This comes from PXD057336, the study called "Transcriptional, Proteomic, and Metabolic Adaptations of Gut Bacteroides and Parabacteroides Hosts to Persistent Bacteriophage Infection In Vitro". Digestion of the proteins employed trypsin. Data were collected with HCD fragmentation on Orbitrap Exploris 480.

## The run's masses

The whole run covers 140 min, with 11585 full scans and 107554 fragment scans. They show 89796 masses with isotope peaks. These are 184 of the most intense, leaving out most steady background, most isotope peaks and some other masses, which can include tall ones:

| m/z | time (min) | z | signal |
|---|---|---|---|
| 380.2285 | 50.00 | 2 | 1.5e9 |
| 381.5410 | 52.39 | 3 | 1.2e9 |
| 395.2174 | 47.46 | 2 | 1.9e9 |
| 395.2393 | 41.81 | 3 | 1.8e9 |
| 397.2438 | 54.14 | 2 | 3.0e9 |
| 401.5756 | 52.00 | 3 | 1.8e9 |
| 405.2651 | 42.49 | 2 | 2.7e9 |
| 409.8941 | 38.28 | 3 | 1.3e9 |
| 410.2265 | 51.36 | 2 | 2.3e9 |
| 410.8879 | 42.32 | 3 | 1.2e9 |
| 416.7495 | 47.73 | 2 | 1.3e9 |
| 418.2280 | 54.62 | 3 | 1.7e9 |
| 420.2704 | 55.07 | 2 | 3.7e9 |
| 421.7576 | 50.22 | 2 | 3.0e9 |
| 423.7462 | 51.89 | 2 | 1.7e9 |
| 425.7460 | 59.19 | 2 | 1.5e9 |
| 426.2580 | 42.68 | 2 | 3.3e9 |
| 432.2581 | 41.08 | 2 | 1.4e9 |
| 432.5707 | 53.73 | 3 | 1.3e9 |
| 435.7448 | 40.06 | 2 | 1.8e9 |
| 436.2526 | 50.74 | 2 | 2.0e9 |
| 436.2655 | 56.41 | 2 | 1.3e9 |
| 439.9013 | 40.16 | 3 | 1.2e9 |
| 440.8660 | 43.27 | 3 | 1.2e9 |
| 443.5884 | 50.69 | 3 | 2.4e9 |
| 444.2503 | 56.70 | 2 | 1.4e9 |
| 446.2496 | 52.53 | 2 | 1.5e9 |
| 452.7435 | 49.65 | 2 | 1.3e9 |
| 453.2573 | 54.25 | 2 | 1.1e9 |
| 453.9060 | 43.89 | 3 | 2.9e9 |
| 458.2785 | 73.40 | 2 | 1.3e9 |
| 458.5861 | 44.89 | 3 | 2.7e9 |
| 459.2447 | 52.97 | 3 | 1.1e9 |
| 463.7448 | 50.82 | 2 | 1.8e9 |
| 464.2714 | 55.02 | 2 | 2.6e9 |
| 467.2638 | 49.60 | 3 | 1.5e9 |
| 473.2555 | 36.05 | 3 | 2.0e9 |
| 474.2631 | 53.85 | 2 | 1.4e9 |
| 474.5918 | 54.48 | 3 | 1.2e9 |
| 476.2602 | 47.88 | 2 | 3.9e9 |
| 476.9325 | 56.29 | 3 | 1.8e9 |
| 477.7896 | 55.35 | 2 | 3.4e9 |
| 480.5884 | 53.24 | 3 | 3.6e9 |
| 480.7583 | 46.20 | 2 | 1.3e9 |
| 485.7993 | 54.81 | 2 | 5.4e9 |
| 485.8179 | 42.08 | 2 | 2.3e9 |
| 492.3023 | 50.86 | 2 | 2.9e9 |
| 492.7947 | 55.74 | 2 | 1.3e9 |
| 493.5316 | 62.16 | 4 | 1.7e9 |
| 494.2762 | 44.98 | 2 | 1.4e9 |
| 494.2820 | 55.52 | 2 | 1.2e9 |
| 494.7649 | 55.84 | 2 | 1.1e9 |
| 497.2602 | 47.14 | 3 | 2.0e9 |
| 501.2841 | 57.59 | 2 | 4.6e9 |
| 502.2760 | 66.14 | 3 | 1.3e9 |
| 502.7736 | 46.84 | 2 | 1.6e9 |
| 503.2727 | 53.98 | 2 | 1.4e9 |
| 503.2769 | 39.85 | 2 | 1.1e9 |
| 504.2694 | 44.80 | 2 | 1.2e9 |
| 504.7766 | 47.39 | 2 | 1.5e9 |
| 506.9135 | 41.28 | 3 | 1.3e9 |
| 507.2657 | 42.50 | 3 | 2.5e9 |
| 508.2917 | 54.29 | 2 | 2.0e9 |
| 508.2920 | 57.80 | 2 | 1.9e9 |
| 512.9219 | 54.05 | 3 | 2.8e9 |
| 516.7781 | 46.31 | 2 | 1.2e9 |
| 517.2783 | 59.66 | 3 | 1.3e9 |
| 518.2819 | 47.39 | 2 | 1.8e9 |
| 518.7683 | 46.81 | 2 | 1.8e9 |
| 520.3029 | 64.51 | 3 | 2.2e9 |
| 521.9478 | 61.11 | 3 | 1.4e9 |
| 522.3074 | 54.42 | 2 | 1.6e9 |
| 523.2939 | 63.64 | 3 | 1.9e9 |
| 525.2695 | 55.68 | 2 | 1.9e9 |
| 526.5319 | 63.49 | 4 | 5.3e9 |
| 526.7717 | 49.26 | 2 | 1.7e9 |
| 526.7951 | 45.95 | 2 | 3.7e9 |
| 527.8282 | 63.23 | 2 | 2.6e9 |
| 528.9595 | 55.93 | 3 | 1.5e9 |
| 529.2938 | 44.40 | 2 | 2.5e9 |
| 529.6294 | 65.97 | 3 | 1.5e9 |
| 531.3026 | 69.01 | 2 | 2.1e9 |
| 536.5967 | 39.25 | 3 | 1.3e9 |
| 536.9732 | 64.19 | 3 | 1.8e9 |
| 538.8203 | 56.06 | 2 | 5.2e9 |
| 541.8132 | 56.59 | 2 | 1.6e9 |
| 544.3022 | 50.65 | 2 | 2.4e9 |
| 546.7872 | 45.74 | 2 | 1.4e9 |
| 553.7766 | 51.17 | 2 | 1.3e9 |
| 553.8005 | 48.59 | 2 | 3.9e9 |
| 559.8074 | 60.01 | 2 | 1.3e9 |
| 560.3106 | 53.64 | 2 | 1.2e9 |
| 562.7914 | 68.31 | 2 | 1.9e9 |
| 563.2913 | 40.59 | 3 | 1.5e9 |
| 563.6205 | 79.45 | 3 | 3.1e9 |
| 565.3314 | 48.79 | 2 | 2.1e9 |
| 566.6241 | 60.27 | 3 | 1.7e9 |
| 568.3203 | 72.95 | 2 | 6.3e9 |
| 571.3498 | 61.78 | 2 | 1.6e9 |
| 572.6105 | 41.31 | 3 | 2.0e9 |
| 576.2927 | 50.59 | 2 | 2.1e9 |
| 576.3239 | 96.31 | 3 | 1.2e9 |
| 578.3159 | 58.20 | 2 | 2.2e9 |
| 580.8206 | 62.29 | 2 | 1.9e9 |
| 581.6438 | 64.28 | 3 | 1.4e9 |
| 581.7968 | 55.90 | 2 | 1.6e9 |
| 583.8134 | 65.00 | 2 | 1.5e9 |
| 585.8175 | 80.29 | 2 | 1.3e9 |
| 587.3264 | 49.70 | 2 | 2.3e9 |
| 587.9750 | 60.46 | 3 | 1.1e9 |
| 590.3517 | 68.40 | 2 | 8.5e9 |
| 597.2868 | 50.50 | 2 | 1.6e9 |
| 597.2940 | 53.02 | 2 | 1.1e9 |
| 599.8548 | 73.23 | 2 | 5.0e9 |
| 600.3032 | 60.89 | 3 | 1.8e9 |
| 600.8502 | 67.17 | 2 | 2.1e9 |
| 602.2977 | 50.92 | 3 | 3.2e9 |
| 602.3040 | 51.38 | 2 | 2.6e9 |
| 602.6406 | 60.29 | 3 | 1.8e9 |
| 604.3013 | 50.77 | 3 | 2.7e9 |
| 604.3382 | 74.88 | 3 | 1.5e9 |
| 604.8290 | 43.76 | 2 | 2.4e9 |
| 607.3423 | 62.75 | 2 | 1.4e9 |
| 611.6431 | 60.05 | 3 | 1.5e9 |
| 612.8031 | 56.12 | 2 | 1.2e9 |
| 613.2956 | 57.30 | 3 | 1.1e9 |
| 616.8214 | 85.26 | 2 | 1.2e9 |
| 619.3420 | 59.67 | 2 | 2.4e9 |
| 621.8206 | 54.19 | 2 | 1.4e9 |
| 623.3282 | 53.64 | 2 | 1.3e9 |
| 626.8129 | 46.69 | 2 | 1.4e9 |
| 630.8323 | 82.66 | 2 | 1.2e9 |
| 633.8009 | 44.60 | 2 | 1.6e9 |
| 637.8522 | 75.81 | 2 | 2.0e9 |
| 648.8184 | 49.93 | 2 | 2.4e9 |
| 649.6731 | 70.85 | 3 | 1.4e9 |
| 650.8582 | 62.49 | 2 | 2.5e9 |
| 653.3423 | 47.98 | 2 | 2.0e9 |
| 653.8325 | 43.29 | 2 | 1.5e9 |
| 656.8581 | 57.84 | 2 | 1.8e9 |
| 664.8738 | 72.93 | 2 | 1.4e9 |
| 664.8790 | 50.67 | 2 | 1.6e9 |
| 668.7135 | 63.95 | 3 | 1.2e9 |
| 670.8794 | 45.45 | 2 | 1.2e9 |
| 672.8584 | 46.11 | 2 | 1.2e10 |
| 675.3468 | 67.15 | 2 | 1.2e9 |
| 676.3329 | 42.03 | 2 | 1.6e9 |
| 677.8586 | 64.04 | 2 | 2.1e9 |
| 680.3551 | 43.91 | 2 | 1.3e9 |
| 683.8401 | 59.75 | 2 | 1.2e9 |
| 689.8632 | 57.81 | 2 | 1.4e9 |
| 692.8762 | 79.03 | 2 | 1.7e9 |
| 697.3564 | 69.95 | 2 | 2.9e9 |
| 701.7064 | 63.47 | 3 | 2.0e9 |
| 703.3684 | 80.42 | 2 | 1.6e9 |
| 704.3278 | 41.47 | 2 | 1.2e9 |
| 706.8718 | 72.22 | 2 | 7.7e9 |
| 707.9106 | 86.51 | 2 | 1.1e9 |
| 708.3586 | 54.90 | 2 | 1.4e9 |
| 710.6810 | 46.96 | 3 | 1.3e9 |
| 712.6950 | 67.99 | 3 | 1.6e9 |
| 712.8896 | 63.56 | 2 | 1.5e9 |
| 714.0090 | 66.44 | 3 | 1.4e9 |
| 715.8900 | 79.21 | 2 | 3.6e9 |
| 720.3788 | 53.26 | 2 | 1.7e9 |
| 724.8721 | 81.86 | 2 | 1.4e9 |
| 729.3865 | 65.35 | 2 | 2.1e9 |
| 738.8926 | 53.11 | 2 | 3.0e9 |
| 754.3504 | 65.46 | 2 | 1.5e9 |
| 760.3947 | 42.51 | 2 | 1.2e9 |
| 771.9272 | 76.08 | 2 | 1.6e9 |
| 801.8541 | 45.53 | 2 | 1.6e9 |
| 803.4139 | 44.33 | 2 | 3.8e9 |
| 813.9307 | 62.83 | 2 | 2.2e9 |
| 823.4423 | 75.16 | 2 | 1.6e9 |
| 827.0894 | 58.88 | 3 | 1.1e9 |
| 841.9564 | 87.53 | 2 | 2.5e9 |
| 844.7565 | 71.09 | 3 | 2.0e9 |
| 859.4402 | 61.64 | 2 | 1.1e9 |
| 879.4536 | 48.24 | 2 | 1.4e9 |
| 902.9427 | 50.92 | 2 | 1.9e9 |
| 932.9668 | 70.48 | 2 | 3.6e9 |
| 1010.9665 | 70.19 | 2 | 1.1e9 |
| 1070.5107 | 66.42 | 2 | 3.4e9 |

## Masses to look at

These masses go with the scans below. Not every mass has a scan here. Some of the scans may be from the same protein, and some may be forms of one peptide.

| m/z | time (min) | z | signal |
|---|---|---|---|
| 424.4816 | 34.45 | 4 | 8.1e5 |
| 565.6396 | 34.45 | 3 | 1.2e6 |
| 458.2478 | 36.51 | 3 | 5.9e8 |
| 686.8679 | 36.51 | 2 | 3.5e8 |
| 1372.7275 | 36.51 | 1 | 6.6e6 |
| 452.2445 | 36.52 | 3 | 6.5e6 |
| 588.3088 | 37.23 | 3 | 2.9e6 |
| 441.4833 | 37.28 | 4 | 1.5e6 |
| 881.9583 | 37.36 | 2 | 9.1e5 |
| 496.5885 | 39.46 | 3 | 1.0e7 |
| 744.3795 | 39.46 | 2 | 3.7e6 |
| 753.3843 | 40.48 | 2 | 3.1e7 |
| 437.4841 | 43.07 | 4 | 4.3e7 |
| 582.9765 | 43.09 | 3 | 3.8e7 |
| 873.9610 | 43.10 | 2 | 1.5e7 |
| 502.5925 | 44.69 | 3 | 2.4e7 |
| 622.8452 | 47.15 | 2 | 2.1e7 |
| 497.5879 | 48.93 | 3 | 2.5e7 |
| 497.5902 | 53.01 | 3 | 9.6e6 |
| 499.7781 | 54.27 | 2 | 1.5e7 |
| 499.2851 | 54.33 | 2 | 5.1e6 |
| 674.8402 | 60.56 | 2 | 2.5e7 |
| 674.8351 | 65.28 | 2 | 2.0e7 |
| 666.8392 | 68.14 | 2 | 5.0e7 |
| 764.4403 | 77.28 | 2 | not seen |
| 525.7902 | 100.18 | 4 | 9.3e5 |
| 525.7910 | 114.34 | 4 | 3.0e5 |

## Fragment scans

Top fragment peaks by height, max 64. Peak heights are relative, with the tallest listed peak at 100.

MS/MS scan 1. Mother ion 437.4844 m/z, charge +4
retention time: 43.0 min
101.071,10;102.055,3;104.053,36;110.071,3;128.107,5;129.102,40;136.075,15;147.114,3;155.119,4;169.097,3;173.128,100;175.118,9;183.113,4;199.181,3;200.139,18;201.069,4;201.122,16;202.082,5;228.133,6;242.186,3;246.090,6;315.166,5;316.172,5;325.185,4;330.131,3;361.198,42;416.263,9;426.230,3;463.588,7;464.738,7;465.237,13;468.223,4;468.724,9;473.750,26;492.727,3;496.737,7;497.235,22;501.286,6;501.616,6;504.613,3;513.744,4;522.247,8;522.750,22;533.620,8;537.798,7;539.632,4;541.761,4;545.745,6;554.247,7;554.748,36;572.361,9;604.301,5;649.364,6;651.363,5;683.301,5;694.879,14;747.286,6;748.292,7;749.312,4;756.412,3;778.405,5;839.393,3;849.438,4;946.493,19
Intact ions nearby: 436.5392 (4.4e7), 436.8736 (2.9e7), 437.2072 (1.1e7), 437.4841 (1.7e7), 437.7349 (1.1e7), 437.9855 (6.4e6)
Ranked matches:
  MNLSNLKPAEGSTKTR (0.99)
Protein: Large ribosomal subunit protein uL15 (rplO, A0A139L2T5, Bacteroides intestinalis)
Annotation:
102.055 → imm. E
104.053 → imm. M
175.118 → y(1)
246.090 → b(2)
315.166 → int. NLS
316.172 → y(9)^3
325.185 → y(6)^2
463.588 → y(13)^3
465.237 → y(9)-NH3^2
473.750 → y(9)^2
501.286 → y(14)^3
501.616 → y(14)^3 13C
537.798 → y(10)^2
649.364 → y(6)
651.363 → y(12)^2
694.879 → y(13)^2
778.405 → y(7)
849.438 → y(8)
946.493 → y(9)

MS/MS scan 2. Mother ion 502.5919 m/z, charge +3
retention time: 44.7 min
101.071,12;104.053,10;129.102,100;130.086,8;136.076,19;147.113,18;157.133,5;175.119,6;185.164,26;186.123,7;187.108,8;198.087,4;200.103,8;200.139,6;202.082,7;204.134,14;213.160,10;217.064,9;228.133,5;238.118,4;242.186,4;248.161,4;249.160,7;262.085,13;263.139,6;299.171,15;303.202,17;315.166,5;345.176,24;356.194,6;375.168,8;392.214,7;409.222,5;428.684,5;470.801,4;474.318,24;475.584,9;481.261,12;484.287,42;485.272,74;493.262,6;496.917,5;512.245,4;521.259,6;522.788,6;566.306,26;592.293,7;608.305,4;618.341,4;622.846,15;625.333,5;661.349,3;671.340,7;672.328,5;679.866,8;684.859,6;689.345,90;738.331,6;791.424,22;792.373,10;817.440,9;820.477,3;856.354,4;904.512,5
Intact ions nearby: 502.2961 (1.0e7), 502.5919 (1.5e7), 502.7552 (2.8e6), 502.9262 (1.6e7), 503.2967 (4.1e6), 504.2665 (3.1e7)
Ranked matches:
  M(+15.99)NLSNLKPAEGSTK (0.99)
Protein: Large ribosomal subunit protein uL15 (rplO, A0A139L2T5, Bacteroides intestinalis)
Annotation:
104.053 → imm. M
129.102 → y(1)-H2O
130.086 → y(1)-NH3
147.113 → y(1)
198.087 → b(2)-CH4SO
248.161 → y(2)
262.085 → b(2)
315.166 → int. NLS
345.176 → y(7)^2
375.168 → b(3)
392.214 → y(4)
481.261 → parent-CH4SO^3
493.262 → b(9)^2
496.917 → parent-NH3^3
512.245 → b(5)-CH4SO
521.259 → y(5)
522.788 → y(10)^2
566.306 → y(11)^2
592.293 → y(6)
622.846 → y(12)^2
625.333 → b(6)-CH4SO
671.340 → y(7)-H2O
679.866 → y(13)^2
689.345 → y(7)
817.440 → y(8)

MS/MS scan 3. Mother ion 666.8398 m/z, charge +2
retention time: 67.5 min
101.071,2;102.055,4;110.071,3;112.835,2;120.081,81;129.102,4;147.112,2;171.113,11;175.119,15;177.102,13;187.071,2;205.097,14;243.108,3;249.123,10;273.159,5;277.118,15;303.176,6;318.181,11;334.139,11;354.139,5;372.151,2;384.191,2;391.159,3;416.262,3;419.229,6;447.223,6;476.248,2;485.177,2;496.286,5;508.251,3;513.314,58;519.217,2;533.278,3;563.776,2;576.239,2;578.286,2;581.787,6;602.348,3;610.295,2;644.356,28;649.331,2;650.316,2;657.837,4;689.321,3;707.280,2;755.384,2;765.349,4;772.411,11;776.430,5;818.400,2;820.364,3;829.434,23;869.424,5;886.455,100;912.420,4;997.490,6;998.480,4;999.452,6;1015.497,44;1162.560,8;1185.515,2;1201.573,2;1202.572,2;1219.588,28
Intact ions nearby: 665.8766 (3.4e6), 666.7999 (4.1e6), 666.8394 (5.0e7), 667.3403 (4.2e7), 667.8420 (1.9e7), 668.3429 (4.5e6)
Ranked matches:
  IGFEGGQMPLQR (0.75)
  IGFEGGQMPIQR (0.20)
Mass alone cannot separate the I and L versions.
Protein: Large ribosomal subunit protein uL15 (rplO, A0A139L2T5, Bacteroides intestinalis)
Annotation (best match):
101.071 → imm. Q
102.055 → imm. E
120.081 → imm. F
171.113 → b(2)
175.119 → y(1)
187.071 → int. EG
243.108 → int. GGQ
249.123 → int. FE-CO
277.118 → int. FE
303.176 → y(2)
318.181 → b(3)
372.151 → int. EGGQ
391.159 → int. GFEG
416.262 → y(3)
419.229 → a(4)
447.223 → b(4)
496.286 → y(4)-NH3
508.251 → y(9)^2
513.314 → y(4)
581.787 → y(10)^2
610.295 → y(11)^2
644.356 → y(5)
657.837 → parent-H2O^2
689.321 → b(7)
755.384 → y(6)-NH3
772.411 → y(6)
820.364 → b(8)
829.434 → y(7)
869.424 → y(8)-NH3
886.455 → y(8)
997.490 → y(9)-H2O
998.480 → y(9)-NH3
1015.497 → y(9)
1162.560 → y(10)
1201.573 → y(11)-H2O
1202.572 → y(11)-H2O 13C
1219.588 → y(11)
Apparently also in the isolation window: FGESFDEAQFR, 2+, precursor 666.80. Ions: b(2) 205.097, b(3) 334.139, y(6) 765.349, y(7) 912.420, y(8) 999.452, y(10) 1185.515

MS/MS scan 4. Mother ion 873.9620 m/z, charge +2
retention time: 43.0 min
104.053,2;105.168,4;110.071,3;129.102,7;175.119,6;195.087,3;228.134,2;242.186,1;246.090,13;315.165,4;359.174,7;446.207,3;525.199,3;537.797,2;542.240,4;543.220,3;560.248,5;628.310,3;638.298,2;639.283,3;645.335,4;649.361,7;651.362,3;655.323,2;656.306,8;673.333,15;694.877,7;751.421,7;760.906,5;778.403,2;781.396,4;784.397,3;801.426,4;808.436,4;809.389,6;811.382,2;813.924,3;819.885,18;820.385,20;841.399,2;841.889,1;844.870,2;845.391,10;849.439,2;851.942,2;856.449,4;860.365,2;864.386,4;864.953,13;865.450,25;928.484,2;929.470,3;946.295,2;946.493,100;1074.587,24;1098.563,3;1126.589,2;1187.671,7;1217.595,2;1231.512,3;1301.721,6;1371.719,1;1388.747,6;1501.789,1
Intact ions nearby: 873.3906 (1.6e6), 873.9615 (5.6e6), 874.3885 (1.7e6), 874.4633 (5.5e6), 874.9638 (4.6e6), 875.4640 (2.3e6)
The same neutral mass as scan 1, at another charge and at about the same time. Recurring here: scan 1's y(1), y(6), y(7), y(8), y(9), y(10)^2, y(12)^2 and y(13)^2.
Ranked matches:
  MNLSNLKPAEGSTKTR (0.99)
Protein: Large ribosomal subunit protein uL15 (rplO, A0A139L2T5, Bacteroides intestinalis)
Annotation:
104.053 → imm. M
175.119 → y(1)
228.134 → int. NL
242.186 → int. LK
246.090 → b(2)
315.165 → int. NLS
359.174 → b(3)
446.207 → b(4)
537.797 → y(10)^2
542.240 → b(5)-H2O
543.220 → b(5)-NH3
560.248 → b(5)
645.335 → a(6)
649.361 → y(6)
651.362 → y(12)^2
655.323 → b(6)-H2O
656.306 → b(6)-NH3
673.333 → b(6)
694.877 → y(13)^2
751.421 → y(14)^2
778.403 → y(7)
784.397 → b(7)-NH3
801.426 → b(7)
808.436 → y(15)^2
849.439 → y(8)
864.953 → parent-H2O^2
865.450 → parent-NH3^2
928.484 → y(9)-H2O
929.470 → y(9)-NH3
946.493 → y(9)
1074.587 → y(10)
1098.563 → b(10)
1187.671 → y(11)
1301.721 → y(12)
1371.719 → y(13)-NH3
1388.747 → y(13)

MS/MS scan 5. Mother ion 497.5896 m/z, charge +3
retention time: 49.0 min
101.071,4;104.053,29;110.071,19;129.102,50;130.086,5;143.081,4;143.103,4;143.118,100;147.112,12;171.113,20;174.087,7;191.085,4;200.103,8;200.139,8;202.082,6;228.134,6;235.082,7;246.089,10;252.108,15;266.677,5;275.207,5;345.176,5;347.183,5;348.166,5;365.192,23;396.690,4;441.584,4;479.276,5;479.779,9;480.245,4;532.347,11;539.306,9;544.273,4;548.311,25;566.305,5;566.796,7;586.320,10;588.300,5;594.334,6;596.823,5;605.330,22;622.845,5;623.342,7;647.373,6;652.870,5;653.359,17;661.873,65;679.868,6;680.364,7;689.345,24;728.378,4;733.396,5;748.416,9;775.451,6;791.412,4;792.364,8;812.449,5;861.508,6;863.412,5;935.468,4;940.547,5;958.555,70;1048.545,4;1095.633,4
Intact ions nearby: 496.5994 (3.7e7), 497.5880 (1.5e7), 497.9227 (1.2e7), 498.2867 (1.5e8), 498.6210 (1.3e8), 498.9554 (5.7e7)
Ranked matches:
  MNLSN(+0.98)LKPAEGSTK (0.45)
  MNLSNLKPAEGSTK selected as M+1 (0.15)
  MN(+0.98)LSNLKPAEGSTK (0.10)
Protein: Large ribosomal subunit protein uL15 (rplO, A0A139L2T5, Bacteroides intestinalis), if the peptide is right
Annotation (best match):
104.053 → imm. M
129.102 → y(1)-H2O
130.086 → y(1)-NH3
147.112 → y(1)
246.089 → b(2)
345.176 → y(7)^2
566.796 → y(11)^2
623.342 → y(12)^2
680.364 → y(13)^2
689.345 → y(7)

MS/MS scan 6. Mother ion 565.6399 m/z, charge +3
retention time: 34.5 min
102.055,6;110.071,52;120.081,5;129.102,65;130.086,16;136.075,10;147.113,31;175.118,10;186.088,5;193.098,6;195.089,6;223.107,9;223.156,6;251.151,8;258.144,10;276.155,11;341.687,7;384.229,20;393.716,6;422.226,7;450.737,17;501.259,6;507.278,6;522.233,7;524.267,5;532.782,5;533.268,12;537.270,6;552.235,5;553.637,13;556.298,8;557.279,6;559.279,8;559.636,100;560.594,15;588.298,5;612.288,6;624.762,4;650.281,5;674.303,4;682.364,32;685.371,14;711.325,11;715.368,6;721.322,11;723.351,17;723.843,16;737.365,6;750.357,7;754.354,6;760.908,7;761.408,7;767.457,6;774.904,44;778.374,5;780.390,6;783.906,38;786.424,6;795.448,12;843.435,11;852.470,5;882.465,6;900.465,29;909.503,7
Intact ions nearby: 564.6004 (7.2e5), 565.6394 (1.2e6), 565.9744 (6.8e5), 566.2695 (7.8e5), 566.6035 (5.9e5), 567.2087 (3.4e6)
Ranked matches:
  IGRGPGSGLGGTSTRGHK (0.90)
Protein: Large ribosomal subunit protein uL15 (rplO, A0A139L2T5, Bacteroides intestinalis)
Annotation:
110.071 → imm. H
129.102 → y(1)-H2O
130.086 → y(1)-NH3
147.113 → y(1)
195.089 → int. GH
258.144 → int. SGL
341.687 → b(8)^2
393.716 → y(7)^2
422.226 → y(8)^2
450.737 → y(9)^2
507.278 → y(10)^2
559.636 → parent-H2O^3
682.364 → b(8)
685.371 → y(6)
767.457 → a(9)
774.904 → b(17)^2
786.424 → y(7)
795.448 → b(9)
843.435 → y(8)
852.470 → b(10)
882.465 → y(9)-H2O
900.465 → y(9)

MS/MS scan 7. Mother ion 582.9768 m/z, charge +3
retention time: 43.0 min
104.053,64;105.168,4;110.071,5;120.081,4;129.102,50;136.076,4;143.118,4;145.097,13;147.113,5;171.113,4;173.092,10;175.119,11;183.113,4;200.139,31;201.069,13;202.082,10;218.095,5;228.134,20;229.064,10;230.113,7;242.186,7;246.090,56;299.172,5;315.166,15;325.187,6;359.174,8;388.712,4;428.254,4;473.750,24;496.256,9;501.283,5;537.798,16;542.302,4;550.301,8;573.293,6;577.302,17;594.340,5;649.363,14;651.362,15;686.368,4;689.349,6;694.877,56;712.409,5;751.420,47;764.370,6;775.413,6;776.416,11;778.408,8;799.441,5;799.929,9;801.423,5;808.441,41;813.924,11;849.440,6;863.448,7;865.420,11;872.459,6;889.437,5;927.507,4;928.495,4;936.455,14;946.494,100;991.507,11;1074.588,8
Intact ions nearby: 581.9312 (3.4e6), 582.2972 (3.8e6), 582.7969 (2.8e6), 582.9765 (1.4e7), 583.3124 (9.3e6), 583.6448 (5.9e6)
Same neutral mass as scan 1, in a different charge state and at about the same time. Recurring here: scan 1's y(7), y(8), y(9), y(9)^2, y(10)^2, y(12)^2, y(13)^2 and y(14)^3.
Ranked matches:
  MNLSNLKPAEGSTKTR (0.99)
Protein: Large ribosomal subunit protein uL15 (rplO, A0A139L2T5, Bacteroides intestinalis)
Annotation:
104.053 → imm. M
175.119 → y(1)
200.139 → int. NL-CO
202.082 → int. SN
218.095 → a(2)
228.134 → int. NL
229.064 → b(2)-NH3
242.186 → int. LK
246.090 → b(2)
315.166 → int. NLS
325.187 → y(6)^2
359.174 → b(3)
473.750 → y(9)^2
501.283 → y(14)^3
537.798 → y(10)^2
577.302 → parent-NH3^3
594.340 → y(11)^2
649.363 → y(6)
651.362 → y(12)^2
686.368 → y(13)-NH3^2
694.877 → y(13)^2
751.420 → y(14)^2
778.408 → y(7)
799.441 → y(15)-H2O^2
799.929 → y(15)-NH3^2
801.423 → b(7)
808.441 → y(15)^2
849.440 → y(8)
946.494 → y(9)
1074.588 → y(10)

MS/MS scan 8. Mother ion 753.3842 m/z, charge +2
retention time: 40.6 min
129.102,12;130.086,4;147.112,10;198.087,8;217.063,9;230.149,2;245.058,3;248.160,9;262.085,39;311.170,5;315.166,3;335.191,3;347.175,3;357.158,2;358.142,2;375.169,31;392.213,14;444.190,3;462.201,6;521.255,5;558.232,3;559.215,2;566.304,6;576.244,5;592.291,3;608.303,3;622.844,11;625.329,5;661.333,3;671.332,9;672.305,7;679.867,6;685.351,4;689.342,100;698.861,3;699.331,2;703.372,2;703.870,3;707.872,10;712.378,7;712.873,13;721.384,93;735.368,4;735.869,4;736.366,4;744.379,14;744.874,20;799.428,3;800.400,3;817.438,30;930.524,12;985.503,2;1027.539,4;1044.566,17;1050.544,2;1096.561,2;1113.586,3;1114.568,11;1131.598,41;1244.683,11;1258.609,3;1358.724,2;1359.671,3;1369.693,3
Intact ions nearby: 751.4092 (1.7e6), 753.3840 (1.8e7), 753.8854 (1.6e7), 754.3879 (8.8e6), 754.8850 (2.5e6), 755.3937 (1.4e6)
Same neutral mass as scan 2, at another charge, but 4 min earlier. Shared peaks include scan 2's y(1), y(2), y(4), y(5), y(6), y(11)^2, y(12)^2 and y(13)^2.
Ranked matches:
  M(+15.99)NLSNLKPAEGSTK (0.99)
Protein: Large ribosomal subunit protein uL15 (rplO, A0A139L2T5, Bacteroides intestinalis)
Annotation:
129.102 → y(1)-H2O
130.086 → y(1)-NH3
147.112 → y(1)
198.087 → b(2)-CH4SO
230.149 → y(2)-H2O
245.058 → b(2)-NH3
248.160 → y(2)
262.085 → b(2)
311.170 → b(3)-CH4SO
315.166 → int. NLS
335.191 → y(3)
347.175 → a(3)
357.158 → b(3)-H2O
358.142 → b(3)-NH3
375.169 → b(3)
392.213 → y(4)
444.190 → b(4)-H2O
462.201 → b(4)
521.255 → y(5)
558.232 → b(5)-H2O
559.215 → b(5)-NH3
566.304 → y(11)^2
576.244 → b(5)
592.291 → y(6)
622.844 → y(12)^2
625.329 → b(6)-CH4SO
671.332 → y(7)-H2O
672.305 → b(6)-NH3
679.867 → y(13)^2
721.384 → parent-CH4SO^2
744.379 → parent-H2O^2
744.874 → parent-NH3^2
800.400 → b(7)-NH3
930.524 → y(9)
985.503 → b(9)
1027.539 → y(10)-NH3
1044.566 → y(10)
1113.586 → y(11)-H2O
1131.598 → y(11)
1244.683 → y(12)
1258.609 → b(12)
1358.724 → y(13)

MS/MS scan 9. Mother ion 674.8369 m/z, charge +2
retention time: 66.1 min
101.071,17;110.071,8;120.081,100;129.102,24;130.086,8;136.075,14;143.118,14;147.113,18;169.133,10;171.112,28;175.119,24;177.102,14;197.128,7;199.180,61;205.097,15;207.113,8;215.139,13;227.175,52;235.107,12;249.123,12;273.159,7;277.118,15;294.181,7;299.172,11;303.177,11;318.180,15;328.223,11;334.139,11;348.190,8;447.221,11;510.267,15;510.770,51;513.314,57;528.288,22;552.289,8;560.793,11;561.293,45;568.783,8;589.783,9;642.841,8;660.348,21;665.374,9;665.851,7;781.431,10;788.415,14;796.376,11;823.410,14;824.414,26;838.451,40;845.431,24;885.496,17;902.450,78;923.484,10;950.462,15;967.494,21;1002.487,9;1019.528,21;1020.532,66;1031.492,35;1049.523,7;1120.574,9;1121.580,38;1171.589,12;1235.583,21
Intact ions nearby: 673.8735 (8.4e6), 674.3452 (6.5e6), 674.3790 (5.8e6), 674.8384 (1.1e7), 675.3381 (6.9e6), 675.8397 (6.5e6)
Ranked matches:
  IGFEGGQM(+15.99)PLQR (0.75)
  IGFEGGQM(+15.99)PIQR (0.20)
Mass alone cannot separate the I and L versions.
Protein: Large ribosomal subunit protein uL15 (rplO, A0A139L2T5, Bacteroides intestinalis)
Annotation (best match):
101.071 → imm. Q
120.081 → imm. F
143.118 → a(2)
171.112 → b(2)
175.119 → y(1)
303.177 → y(2)
318.180 → b(3)
334.139 → int. GFE
447.221 → b(4)
513.314 → y(4)
589.783 → y(10)^2
642.841 → parent-CH4SO^2
660.348 → y(5)
781.431 → y(7)-CH4SO
838.451 → y(8)-CH4SO
845.431 → y(7)
902.450 → y(8)
967.494 → y(9)-CH4SO
1031.492 → y(9)
1171.589 → y(11)-CH4SO
1235.583 → y(11)

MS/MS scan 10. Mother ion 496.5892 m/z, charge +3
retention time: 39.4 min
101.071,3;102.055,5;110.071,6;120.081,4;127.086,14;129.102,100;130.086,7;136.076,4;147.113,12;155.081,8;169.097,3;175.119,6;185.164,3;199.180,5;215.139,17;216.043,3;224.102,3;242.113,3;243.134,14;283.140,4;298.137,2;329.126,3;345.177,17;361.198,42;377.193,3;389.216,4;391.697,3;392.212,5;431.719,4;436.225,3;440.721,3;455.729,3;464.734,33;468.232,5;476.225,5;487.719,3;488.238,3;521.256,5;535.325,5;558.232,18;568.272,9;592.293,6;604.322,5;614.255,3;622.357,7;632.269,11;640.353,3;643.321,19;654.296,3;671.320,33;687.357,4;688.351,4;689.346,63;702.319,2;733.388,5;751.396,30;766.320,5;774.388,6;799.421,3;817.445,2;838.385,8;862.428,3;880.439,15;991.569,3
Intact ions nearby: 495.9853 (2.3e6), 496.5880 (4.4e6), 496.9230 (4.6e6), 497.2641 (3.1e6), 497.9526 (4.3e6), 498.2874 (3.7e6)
Compared with scan 8, this peptide measures about 18.01 Da lighter. Shared peaks include that scan's y(1), y(4), y(5) and y(6). Moved by the same mass: that scan's b(5) to 558.232.
Ranked matches:
  M(+15.99)NLS(-18.01)NLKPAEGSTK (0.85)
Protein: Large ribosomal subunit protein uL15 (rplO, A0A139L2T5, Bacteroides intestinalis)
Annotation:
102.055 → imm. E
129.102 → y(1)-H2O
130.086 → y(1)-NH3
147.113 → y(1)
345.177 → y(7)^2
391.697 → b(7)-NH3^2
392.212 → y(4)
521.256 → y(5)
558.232 → b(5)
592.293 → y(6)
643.321 → a(6)
654.296 → b(6)-NH3
671.320 → b(6)
689.346 → y(7)
799.421 → b(7)
817.445 → y(8)

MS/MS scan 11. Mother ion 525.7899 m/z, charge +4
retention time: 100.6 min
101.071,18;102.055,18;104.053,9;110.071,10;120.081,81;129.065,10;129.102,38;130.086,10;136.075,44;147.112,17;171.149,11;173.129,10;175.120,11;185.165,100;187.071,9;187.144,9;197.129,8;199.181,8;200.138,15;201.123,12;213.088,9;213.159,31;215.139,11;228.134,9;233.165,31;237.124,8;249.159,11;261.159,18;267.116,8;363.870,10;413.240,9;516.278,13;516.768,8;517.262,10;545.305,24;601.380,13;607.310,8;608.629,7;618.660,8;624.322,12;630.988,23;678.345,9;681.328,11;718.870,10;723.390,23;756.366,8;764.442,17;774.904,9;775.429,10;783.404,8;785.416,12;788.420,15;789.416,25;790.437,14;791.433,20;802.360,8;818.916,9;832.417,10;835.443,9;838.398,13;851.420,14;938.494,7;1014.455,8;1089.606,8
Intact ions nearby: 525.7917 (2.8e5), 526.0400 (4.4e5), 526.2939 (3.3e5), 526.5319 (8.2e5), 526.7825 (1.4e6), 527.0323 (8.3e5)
Ranked matches:
  VLGNGTLTTKLDVQAHAFSK (0.60)
Protein: Large ribosomal subunit protein uL15 (rplO, A0A139L2T5, Bacteroides intestinalis), if the peptide is right
Annotation:
101.071 → imm. Q
110.071 → imm. H
120.081 → imm. F
129.102 → y(1)-H2O
130.086 → y(1)-NH3
147.112 → y(1)
185.165 → a(2)
213.159 → b(2)
723.390 → y(13)^2
788.420 → y(7)

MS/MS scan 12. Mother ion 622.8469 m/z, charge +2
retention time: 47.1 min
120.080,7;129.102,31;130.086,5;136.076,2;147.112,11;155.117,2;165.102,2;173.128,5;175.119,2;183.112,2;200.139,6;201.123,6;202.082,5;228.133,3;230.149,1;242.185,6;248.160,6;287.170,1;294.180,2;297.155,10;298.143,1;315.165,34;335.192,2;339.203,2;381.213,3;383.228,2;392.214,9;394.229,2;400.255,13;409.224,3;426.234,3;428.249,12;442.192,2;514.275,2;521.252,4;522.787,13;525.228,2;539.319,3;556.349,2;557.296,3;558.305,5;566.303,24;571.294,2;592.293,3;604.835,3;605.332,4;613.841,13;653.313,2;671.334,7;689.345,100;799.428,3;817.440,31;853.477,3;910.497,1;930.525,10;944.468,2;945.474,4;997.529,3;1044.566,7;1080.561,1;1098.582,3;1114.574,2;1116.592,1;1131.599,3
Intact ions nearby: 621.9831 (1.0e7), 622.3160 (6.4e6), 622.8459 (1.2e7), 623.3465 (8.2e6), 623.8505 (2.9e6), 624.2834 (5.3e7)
Compared with scan 8, this peptide measures about 261.07 Da lighter. Shared peaks include scan 8's y(3), y(4), y(5), y(6), y(9), y(10), y(11) and y(11)^2. Moved by the same mass: scan 8's b(4) to 201.123 (b(2) here), b(5) to 315.165 (b(3) here), b(12) to 997.529 (b(10) here).
Ranked matches:
  LSNLKPAEGSTK (0.99)
Protein: Large ribosomal subunit protein uL15 (rplO, A0A139L2T5, Bacteroides intestinalis)
Annotation:
129.102 → y(1)-H2O
130.086 → y(1)-NH3
147.112 → y(1)
173.128 → a(2)
183.112 → b(2)-H2O
200.139 → int. NL-CO
201.123 → b(2)
202.082 → int. SN
228.133 → int. NL
230.149 → y(2)-H2O
242.185 → int. LK
248.160 → y(2)
287.170 → a(3)
297.155 → b(3)-H2O
298.143 → b(3)-NH3
315.165 → b(3)
335.192 → y(3)
392.214 → y(4)
400.255 → a(4)
409.224 → y(8)^2
426.234 → int. KPAE
428.249 → b(4)
442.192 → int. PAEGS
514.275 → y(10)-NH3^2
521.252 → y(5)
522.787 → y(10)^2
539.319 → b(5)-NH3
556.349 → b(5)
557.296 → y(11)-H2O^2
566.303 → y(11)^2
592.293 → y(6)
613.841 → parent-H2O^2
671.334 → y(7)-H2O
689.345 → y(7)
799.428 → y(8)-H2O
817.440 → y(8)
853.477 → b(8)
910.497 → b(9)
930.525 → y(9)
997.529 → b(10)
1044.566 → y(10)
1080.561 → b(11)-H2O
1098.582 → b(11)
1114.574 → y(11)-NH3
1131.599 → y(11)

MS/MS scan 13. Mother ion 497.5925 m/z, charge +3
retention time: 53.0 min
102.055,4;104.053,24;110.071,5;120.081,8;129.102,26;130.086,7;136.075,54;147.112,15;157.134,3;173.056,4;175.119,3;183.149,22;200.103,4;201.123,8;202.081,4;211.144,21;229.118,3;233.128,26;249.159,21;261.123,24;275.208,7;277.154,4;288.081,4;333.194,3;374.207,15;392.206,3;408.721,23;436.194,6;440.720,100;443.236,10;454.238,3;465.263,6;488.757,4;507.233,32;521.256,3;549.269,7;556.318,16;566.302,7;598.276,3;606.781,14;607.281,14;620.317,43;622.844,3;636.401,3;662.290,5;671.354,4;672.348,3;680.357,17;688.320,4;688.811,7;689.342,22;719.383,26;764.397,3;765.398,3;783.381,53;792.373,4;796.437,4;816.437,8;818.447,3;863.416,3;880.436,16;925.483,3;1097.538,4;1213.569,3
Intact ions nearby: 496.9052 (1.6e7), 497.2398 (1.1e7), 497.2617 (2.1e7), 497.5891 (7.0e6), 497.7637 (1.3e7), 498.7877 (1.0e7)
Compared with scan 8, the neutral mass is about 15.00 Da lighter. Shared peaks include scan 8's y(1), y(5), y(11)^2 and y(12)^2.
Ranked matches:
  MN(+0.98)LSNLKPAEGSTK (0.70)
  MNLSNLKPAEGSTK selected as M+1 (0.15)
A deamidated peptide is hard to tell from a heavier isotope of the unmodified one.
Protein: Large ribosomal subunit protein uL15 (rplO, A0A139L2T5, Bacteroides intestinalis), if the peptide is right
Annotation (best match):
102.055 → imm. E
104.053 → imm. M
129.102 → y(1)-H2O
130.086 → y(1)-NH3
147.112 → y(1)
521.256 → y(5)
566.302 → y(11)^2
622.844 → y(12)^2
671.354 → y(13)-H2O^2
680.357 → y(13)^2
689.342 → y(7)

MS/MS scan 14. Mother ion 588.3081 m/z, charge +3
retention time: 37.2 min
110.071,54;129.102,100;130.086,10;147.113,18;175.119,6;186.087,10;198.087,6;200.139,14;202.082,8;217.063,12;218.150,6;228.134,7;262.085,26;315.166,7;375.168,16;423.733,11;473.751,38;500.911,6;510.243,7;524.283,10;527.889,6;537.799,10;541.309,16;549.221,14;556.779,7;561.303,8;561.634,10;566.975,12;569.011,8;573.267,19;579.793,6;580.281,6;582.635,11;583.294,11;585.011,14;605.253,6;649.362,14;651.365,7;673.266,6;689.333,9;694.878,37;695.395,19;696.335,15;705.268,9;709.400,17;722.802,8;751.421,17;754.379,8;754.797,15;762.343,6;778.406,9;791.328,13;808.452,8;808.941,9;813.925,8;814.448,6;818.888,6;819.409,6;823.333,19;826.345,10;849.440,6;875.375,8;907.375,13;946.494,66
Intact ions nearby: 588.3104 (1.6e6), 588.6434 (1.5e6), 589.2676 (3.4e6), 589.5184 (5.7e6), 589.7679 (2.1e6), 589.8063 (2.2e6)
Relative to scan 4, this peptide measures about 15.99 Da heavier. Shared peaks include that scan's y(6), y(7), y(8), y(9), y(10)^2, y(12)^2, y(13)^2 and y(14)^2. Moved by the same mass: that scan's b(2) to 262.085, b(3) to 375.168, b(6) to 689.333.
Ranked matches:
  M(+15.99)NLSNLKPAEGSTKTR (0.99)
Protein: Large ribosomal subunit protein uL15 (rplO, A0A139L2T5, Bacteroides intestinalis)
Annotation:
175.119 → y(1)
198.087 → b(2)-CH4SO
262.085 → b(2)
315.166 → int. NLS
375.168 → b(3)
473.751 → y(9)^2
537.799 → y(10)^2
566.975 → parent-CH4SO^3
582.635 → parent-NH3^3
649.362 → y(6)
651.365 → y(12)^2
689.333 → b(6)
694.878 → y(13)^2
751.421 → y(14)^2
778.406 → y(7)
849.440 → y(8)
946.494 → y(9)

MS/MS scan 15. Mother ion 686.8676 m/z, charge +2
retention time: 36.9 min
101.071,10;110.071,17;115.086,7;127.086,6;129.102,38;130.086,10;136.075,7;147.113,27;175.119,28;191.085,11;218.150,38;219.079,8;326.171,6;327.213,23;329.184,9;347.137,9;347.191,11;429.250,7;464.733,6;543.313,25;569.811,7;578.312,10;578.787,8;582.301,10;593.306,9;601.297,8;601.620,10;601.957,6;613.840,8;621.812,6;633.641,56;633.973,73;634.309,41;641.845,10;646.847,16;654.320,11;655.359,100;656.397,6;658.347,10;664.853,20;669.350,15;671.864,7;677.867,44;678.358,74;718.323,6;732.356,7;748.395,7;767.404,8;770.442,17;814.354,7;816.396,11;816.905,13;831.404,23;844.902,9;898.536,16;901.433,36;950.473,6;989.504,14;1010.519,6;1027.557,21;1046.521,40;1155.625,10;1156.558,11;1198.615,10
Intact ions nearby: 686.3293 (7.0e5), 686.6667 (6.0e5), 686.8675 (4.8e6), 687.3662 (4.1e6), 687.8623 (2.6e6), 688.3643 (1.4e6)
Ranked matches:
  IGRGPGSGLGGTSTR (0.90)
Protein: Large ribosomal subunit protein uL15 (rplO, A0A139L2T5, Bacteroides intestinalis)
Annotation:
175.119 → y(1)
327.213 → b(3)
329.184 → int. LGGT
593.306 → y(13)-NH3^2
621.812 → y(14)-NH3^2
677.867 → parent-H2O^2
678.358 → parent-NH3^2
748.395 → y(8)
989.504 → y(11)
1046.521 → y(12)
1198.615 → b(14)

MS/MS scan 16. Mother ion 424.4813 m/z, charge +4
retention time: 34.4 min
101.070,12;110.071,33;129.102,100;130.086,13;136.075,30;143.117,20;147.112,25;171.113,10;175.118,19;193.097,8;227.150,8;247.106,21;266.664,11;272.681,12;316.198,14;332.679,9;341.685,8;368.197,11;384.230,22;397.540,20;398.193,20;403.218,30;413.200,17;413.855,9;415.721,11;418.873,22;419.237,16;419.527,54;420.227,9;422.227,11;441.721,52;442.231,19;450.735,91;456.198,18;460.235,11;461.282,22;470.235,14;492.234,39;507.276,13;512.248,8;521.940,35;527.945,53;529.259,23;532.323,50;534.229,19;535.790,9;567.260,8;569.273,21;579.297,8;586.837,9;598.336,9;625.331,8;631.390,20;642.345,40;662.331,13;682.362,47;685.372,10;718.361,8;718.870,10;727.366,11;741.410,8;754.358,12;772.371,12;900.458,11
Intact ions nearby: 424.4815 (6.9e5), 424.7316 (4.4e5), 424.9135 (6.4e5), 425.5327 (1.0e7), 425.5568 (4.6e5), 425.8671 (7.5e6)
Same neutral mass as scan 6, at another charge and at about the same time. The peaks in common include scan 6's b(8), b(8)^2, y(1), y(6), y(8)^2, y(9), y(9)^2 and y(10)^2.
Ranked matches:
  IGRGPGSGLGGTSTRGHK (0.99)
Protein: Large ribosomal subunit protein uL15 (rplO, A0A139L2T5, Bacteroides intestinalis)
Annotation:
110.071 → imm. H
129.102 → y(1)-H2O
130.086 → y(1)-NH3
143.117 → a(2)
147.112 → y(1)
171.113 → b(2)
332.679 → b(8)-H2O^2
341.685 → b(8)^2
384.230 → b(4)
420.227 → parent-NH3^4
422.227 → y(8)^2
442.231 → y(9)-NH3^2
450.735 → y(9)^2
507.276 → y(10)^2
527.945 → y(17)^3
535.790 → y(11)^2
579.297 → y(12)^2
598.336 → y(5)
625.331 → b(7)
682.362 → b(8)
685.372 → y(6)
900.458 → y(9)

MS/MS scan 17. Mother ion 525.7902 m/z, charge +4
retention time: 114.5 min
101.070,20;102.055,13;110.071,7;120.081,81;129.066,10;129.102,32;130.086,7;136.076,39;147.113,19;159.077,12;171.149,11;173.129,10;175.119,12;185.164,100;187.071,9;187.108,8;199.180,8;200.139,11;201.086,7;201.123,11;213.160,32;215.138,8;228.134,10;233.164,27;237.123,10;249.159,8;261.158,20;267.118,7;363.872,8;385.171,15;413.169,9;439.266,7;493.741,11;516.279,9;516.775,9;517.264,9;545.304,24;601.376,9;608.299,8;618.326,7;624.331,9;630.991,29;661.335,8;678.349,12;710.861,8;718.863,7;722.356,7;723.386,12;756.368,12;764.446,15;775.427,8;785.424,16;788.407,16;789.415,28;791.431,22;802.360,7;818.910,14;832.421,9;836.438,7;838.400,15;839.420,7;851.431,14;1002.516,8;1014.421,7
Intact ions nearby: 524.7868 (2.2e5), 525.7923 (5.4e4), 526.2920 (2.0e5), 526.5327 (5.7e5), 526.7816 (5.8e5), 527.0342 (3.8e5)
Ranked matches:
  VLGNGTLTTKLDVQAHAFSK (0.90)
Protein: Large ribosomal subunit protein uL15 (rplO, A0A139L2T5, Bacteroides intestinalis)
Annotation:
101.070 → imm. Q
110.071 → imm. H
120.081 → imm. F
129.102 → y(1)-H2O
130.086 → y(1)-NH3
147.113 → y(1)
185.164 → a(2)
213.160 → b(2)
723.386 → y(13)^2
788.407 → y(7)
1002.516 → y(9)

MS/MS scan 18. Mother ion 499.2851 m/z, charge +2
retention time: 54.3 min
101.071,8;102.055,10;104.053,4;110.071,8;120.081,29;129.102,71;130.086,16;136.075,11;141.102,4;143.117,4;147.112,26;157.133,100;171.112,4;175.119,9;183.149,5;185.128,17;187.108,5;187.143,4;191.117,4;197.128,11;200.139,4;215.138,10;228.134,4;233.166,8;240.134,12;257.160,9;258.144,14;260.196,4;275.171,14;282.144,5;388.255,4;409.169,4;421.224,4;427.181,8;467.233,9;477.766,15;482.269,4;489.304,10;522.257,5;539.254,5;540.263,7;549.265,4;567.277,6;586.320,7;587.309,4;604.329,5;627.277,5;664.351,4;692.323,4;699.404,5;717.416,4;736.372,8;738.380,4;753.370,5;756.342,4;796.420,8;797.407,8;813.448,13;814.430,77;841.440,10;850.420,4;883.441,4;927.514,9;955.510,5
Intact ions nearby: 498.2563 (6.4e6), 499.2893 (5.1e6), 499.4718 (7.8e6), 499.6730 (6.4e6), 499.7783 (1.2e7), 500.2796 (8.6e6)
Ranked matches: unidentified

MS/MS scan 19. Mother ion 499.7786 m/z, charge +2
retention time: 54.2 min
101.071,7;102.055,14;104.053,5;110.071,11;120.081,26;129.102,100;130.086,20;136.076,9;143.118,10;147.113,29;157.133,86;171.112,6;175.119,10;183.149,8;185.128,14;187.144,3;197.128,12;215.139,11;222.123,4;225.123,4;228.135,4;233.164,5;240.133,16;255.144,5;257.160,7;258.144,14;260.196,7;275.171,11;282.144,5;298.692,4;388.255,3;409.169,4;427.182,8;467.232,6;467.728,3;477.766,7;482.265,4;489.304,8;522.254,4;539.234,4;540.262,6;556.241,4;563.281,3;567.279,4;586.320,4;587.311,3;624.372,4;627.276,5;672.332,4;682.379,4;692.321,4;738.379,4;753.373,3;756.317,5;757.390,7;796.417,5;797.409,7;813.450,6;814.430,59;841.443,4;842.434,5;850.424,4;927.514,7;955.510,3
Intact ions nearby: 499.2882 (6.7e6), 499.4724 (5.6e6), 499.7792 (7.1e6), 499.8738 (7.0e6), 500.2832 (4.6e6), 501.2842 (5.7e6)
Ranked matches:
  AIN(-17.03)LDTIQK (0.75)
Protein: Large ribosomal subunit protein uL15 (rplO, A0A139L2T5, Bacteroides intestinalis), if the peptide is right
Annotation:
101.071 → imm. Q
129.102 → y(1)-H2O
130.086 → y(1)-NH3
147.113 → y(1)
157.133 → a(2)
185.128 → b(2)
187.144 → int. TI-CO
197.128 → int. TI-H2O
215.139 → int. TI
257.160 → y(2)-H2O
258.144 → y(2)-NH3
275.171 → y(2)
282.144 → b(3)
388.255 → y(3)
427.182 → int. N(-17.03)LDT
489.304 → y(4)
586.320 → y(5)-H2O
796.417 → y(7)-H2O
797.409 → y(7)-NH3
814.430 → y(7)
927.514 → y(8)

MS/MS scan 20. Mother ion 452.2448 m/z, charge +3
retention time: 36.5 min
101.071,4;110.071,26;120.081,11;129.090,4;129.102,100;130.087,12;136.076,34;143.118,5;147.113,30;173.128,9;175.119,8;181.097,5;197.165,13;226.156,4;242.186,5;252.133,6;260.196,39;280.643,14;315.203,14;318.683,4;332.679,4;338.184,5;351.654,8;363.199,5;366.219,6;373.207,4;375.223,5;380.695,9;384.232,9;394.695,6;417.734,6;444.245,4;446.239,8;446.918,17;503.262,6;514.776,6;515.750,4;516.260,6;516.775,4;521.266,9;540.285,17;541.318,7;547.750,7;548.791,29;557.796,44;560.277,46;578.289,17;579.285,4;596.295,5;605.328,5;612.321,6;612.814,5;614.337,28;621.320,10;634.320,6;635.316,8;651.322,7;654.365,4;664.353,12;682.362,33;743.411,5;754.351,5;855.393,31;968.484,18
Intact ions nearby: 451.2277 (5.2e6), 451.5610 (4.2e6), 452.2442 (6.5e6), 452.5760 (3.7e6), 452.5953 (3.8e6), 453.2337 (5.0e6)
Ranked matches: no confident match

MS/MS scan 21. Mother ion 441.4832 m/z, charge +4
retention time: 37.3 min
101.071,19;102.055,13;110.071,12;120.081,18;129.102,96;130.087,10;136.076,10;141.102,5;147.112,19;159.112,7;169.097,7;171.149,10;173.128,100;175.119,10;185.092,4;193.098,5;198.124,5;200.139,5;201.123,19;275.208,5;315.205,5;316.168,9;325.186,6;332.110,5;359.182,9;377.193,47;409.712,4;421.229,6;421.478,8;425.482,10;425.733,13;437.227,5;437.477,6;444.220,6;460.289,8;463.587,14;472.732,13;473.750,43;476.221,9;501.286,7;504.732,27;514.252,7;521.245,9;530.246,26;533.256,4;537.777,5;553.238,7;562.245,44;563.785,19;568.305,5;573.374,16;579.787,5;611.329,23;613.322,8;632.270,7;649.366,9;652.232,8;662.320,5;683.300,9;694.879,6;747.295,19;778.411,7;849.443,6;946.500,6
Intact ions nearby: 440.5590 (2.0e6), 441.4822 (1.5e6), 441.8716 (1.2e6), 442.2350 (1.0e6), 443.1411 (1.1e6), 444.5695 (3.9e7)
The same neutral mass as scan 14, in a different charge state and at about the same time. Recurring here: that scan's y(1), y(6), y(7), y(8), y(9), y(9)^2 and y(13)^2.
Ranked matches:
  M(+15.99)NLSNLKPAEGSTKTR (0.90)
Protein: Large ribosomal subunit protein uL15 (rplO, A0A139L2T5, Bacteroides intestinalis)
Annotation:
102.055 → imm. E
175.119 → y(1)
316.168 → y(9)^3
325.186 → y(6)^2
425.482 → parent-CH4SO^4
425.733 → parent-CH4SO^4 13C
437.227 → parent-NH3^4
437.477 → parent-NH3^4 13C
463.587 → y(13)^3
473.750 → y(9)^2
501.286 → y(14)^3
649.366 → y(6)
694.879 → y(13)^2
778.411 → y(7)
849.443 → y(8)
946.500 → y(9)

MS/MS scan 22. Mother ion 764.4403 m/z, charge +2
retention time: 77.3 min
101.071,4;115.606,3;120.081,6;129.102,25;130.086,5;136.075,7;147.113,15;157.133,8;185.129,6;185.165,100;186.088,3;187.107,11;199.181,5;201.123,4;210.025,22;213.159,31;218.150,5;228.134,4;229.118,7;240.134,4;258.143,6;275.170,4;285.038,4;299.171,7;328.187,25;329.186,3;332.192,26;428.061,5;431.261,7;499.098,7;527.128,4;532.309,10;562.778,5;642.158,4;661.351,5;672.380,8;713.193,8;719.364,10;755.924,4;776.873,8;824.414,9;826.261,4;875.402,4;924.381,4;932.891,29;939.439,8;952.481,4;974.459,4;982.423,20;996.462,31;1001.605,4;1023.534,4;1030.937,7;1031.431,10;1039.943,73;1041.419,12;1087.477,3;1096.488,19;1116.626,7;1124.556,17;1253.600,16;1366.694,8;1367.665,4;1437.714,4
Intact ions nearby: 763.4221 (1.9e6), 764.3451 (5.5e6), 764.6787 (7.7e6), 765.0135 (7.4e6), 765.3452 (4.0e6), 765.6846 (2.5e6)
Ranked matches:
  AINLDTIQKLAEAK (0.90)
Protein: Large ribosomal subunit protein uL15 (rplO, A0A139L2T5, Bacteroides intestinalis)
Annotation:
101.071 → imm. Q
129.102 → y(1)-H2O
130.086 → y(1)-NH3
147.113 → y(1)
157.133 → a(2)
185.129 → b(2)
201.123 → y(2)-NH3
218.150 → y(2)
299.171 → b(3)
329.186 → y(3)-H2O
672.380 → y(12)^2
755.924 → parent-NH3^2
1001.605 → y(9)
1116.626 → y(10)

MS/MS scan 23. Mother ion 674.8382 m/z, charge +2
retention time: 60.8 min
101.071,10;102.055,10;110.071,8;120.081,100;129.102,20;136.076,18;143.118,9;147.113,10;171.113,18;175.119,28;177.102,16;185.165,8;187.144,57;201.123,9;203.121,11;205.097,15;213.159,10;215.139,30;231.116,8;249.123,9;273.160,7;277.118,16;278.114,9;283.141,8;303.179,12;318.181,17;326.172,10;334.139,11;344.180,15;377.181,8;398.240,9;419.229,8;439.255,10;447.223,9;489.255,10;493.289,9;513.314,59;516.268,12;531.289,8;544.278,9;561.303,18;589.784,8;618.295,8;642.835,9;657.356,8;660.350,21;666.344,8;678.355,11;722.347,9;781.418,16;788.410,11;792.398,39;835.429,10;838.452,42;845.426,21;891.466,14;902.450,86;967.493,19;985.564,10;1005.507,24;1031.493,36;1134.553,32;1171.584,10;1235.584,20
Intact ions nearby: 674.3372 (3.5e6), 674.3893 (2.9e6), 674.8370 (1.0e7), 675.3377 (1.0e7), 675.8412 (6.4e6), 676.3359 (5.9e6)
Ranked matches:
  IGFEGGQM(+15.99)PIQR (0.75)
Protein: Large ribosomal subunit protein uL15 (rplO, A0A139L2T5, Bacteroides intestinalis), if the peptide is right
Annotation:
101.071 → imm. Q
102.055 → imm. E
120.081 → imm. F
143.118 → a(2)
171.113 → b(2)
175.119 → y(1)
177.102 → int. GF-CO
205.097 → int. GF
249.123 → int. FE-CO
277.118 → int. FE
303.179 → y(2)
318.181 → b(3)
334.139 → int. GFE
419.229 → a(4)
447.223 → b(4)
513.314 → y(4)
589.784 → y(10)^2
618.295 → y(11)^2
642.835 → parent-CH4SO^2
660.350 → y(5)
788.410 → y(6)
838.452 → y(8)-CH4SO
845.426 → y(7)
902.450 → y(8)
967.493 → y(9)-CH4SO
1031.493 → y(9)
1171.584 → y(11)-CH4SO
1235.584 → y(11)

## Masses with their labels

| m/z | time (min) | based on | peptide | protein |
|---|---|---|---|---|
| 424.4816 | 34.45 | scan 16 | IGRGPGSGLGGTSTRGHK | rplO |
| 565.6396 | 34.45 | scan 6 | IGRGPGSGLGGTSTRGHK | rplO |
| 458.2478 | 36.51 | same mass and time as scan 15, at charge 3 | IGRGPGSGLGGTSTR | rplO |
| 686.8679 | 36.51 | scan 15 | IGRGPGSGLGGTSTR | rplO |
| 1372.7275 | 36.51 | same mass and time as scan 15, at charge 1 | IGRGPGSGLGGTSTR | rplO |
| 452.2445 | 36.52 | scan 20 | unlabelled | - |
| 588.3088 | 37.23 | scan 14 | M(+15.99)NLSNLKPAEGSTKTR | rplO |
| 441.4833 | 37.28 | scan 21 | M(+15.99)NLSNLKPAEGSTKTR | rplO |
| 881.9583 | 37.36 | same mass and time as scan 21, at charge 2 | M(+15.99)NLSNLKPAEGSTKTR | rplO |
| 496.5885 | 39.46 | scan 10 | M(+15.99)NLS(-18.01)NLKPAEGSTK | rplO |
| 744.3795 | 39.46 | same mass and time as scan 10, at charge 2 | M(+15.99)NLS(-18.01)NLKPAEGSTK | rplO |
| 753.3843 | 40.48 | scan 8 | M(+15.99)NLSNLKPAEGSTK | rplO |
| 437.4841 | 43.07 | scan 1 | MNLSNLKPAEGSTKTR | rplO |
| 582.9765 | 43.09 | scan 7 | MNLSNLKPAEGSTKTR | rplO |
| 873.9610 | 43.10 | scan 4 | MNLSNLKPAEGSTKTR | rplO |
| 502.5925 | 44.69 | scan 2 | M(+15.99)NLSNLKPAEGSTK | rplO |
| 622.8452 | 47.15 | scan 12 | LSNLKPAEGSTK | rplO |
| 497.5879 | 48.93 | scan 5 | MNLSN(+0.98)LKPAEGSTK (only a guess) | rplO, if the peptide is right |
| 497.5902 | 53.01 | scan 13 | MN(+0.98)LSNLKPAEGSTK (uncertain) | rplO, if the peptide is right |
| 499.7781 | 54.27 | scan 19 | AIN(-17.03)LDTIQK (uncertain) | rplO, if the peptide is right |
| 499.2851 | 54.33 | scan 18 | unlabelled | - |
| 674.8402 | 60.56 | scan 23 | IGFEGGQM(+15.99)PIQR (uncertain) | rplO, if the peptide is right |
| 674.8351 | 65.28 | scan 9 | IGFEGGQM(+15.99)PLQR (I or L uncertain) | rplO |
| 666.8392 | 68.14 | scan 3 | IGFEGGQMPLQR (I or L uncertain) | rplO |
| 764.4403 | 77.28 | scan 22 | AINLDTIQKLAEAK | rplO |
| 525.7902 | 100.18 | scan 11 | VLGNGTLTTKLDVQAHAFSK (uncertain) | rplO, if the peptide is right |
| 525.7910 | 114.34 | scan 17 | VLGNGTLTTKLDVQAHAFSK | rplO |

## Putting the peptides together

- Scans 1, 2, 3, 4, 6, 7, 8, 9, 10, 12, 14, 15, 16, 17, 21 and 22: 8 peptides of Large ribosomal subunit protein uL15 (rplO, A0A139L2T5, Bacteroides intestinalis). These scans cover residues 1-16, 19-36, 48-59, 76-89 and 113-132 of its 148 residues. Scans 5, 11, 13, 19 and 23 may belong here too.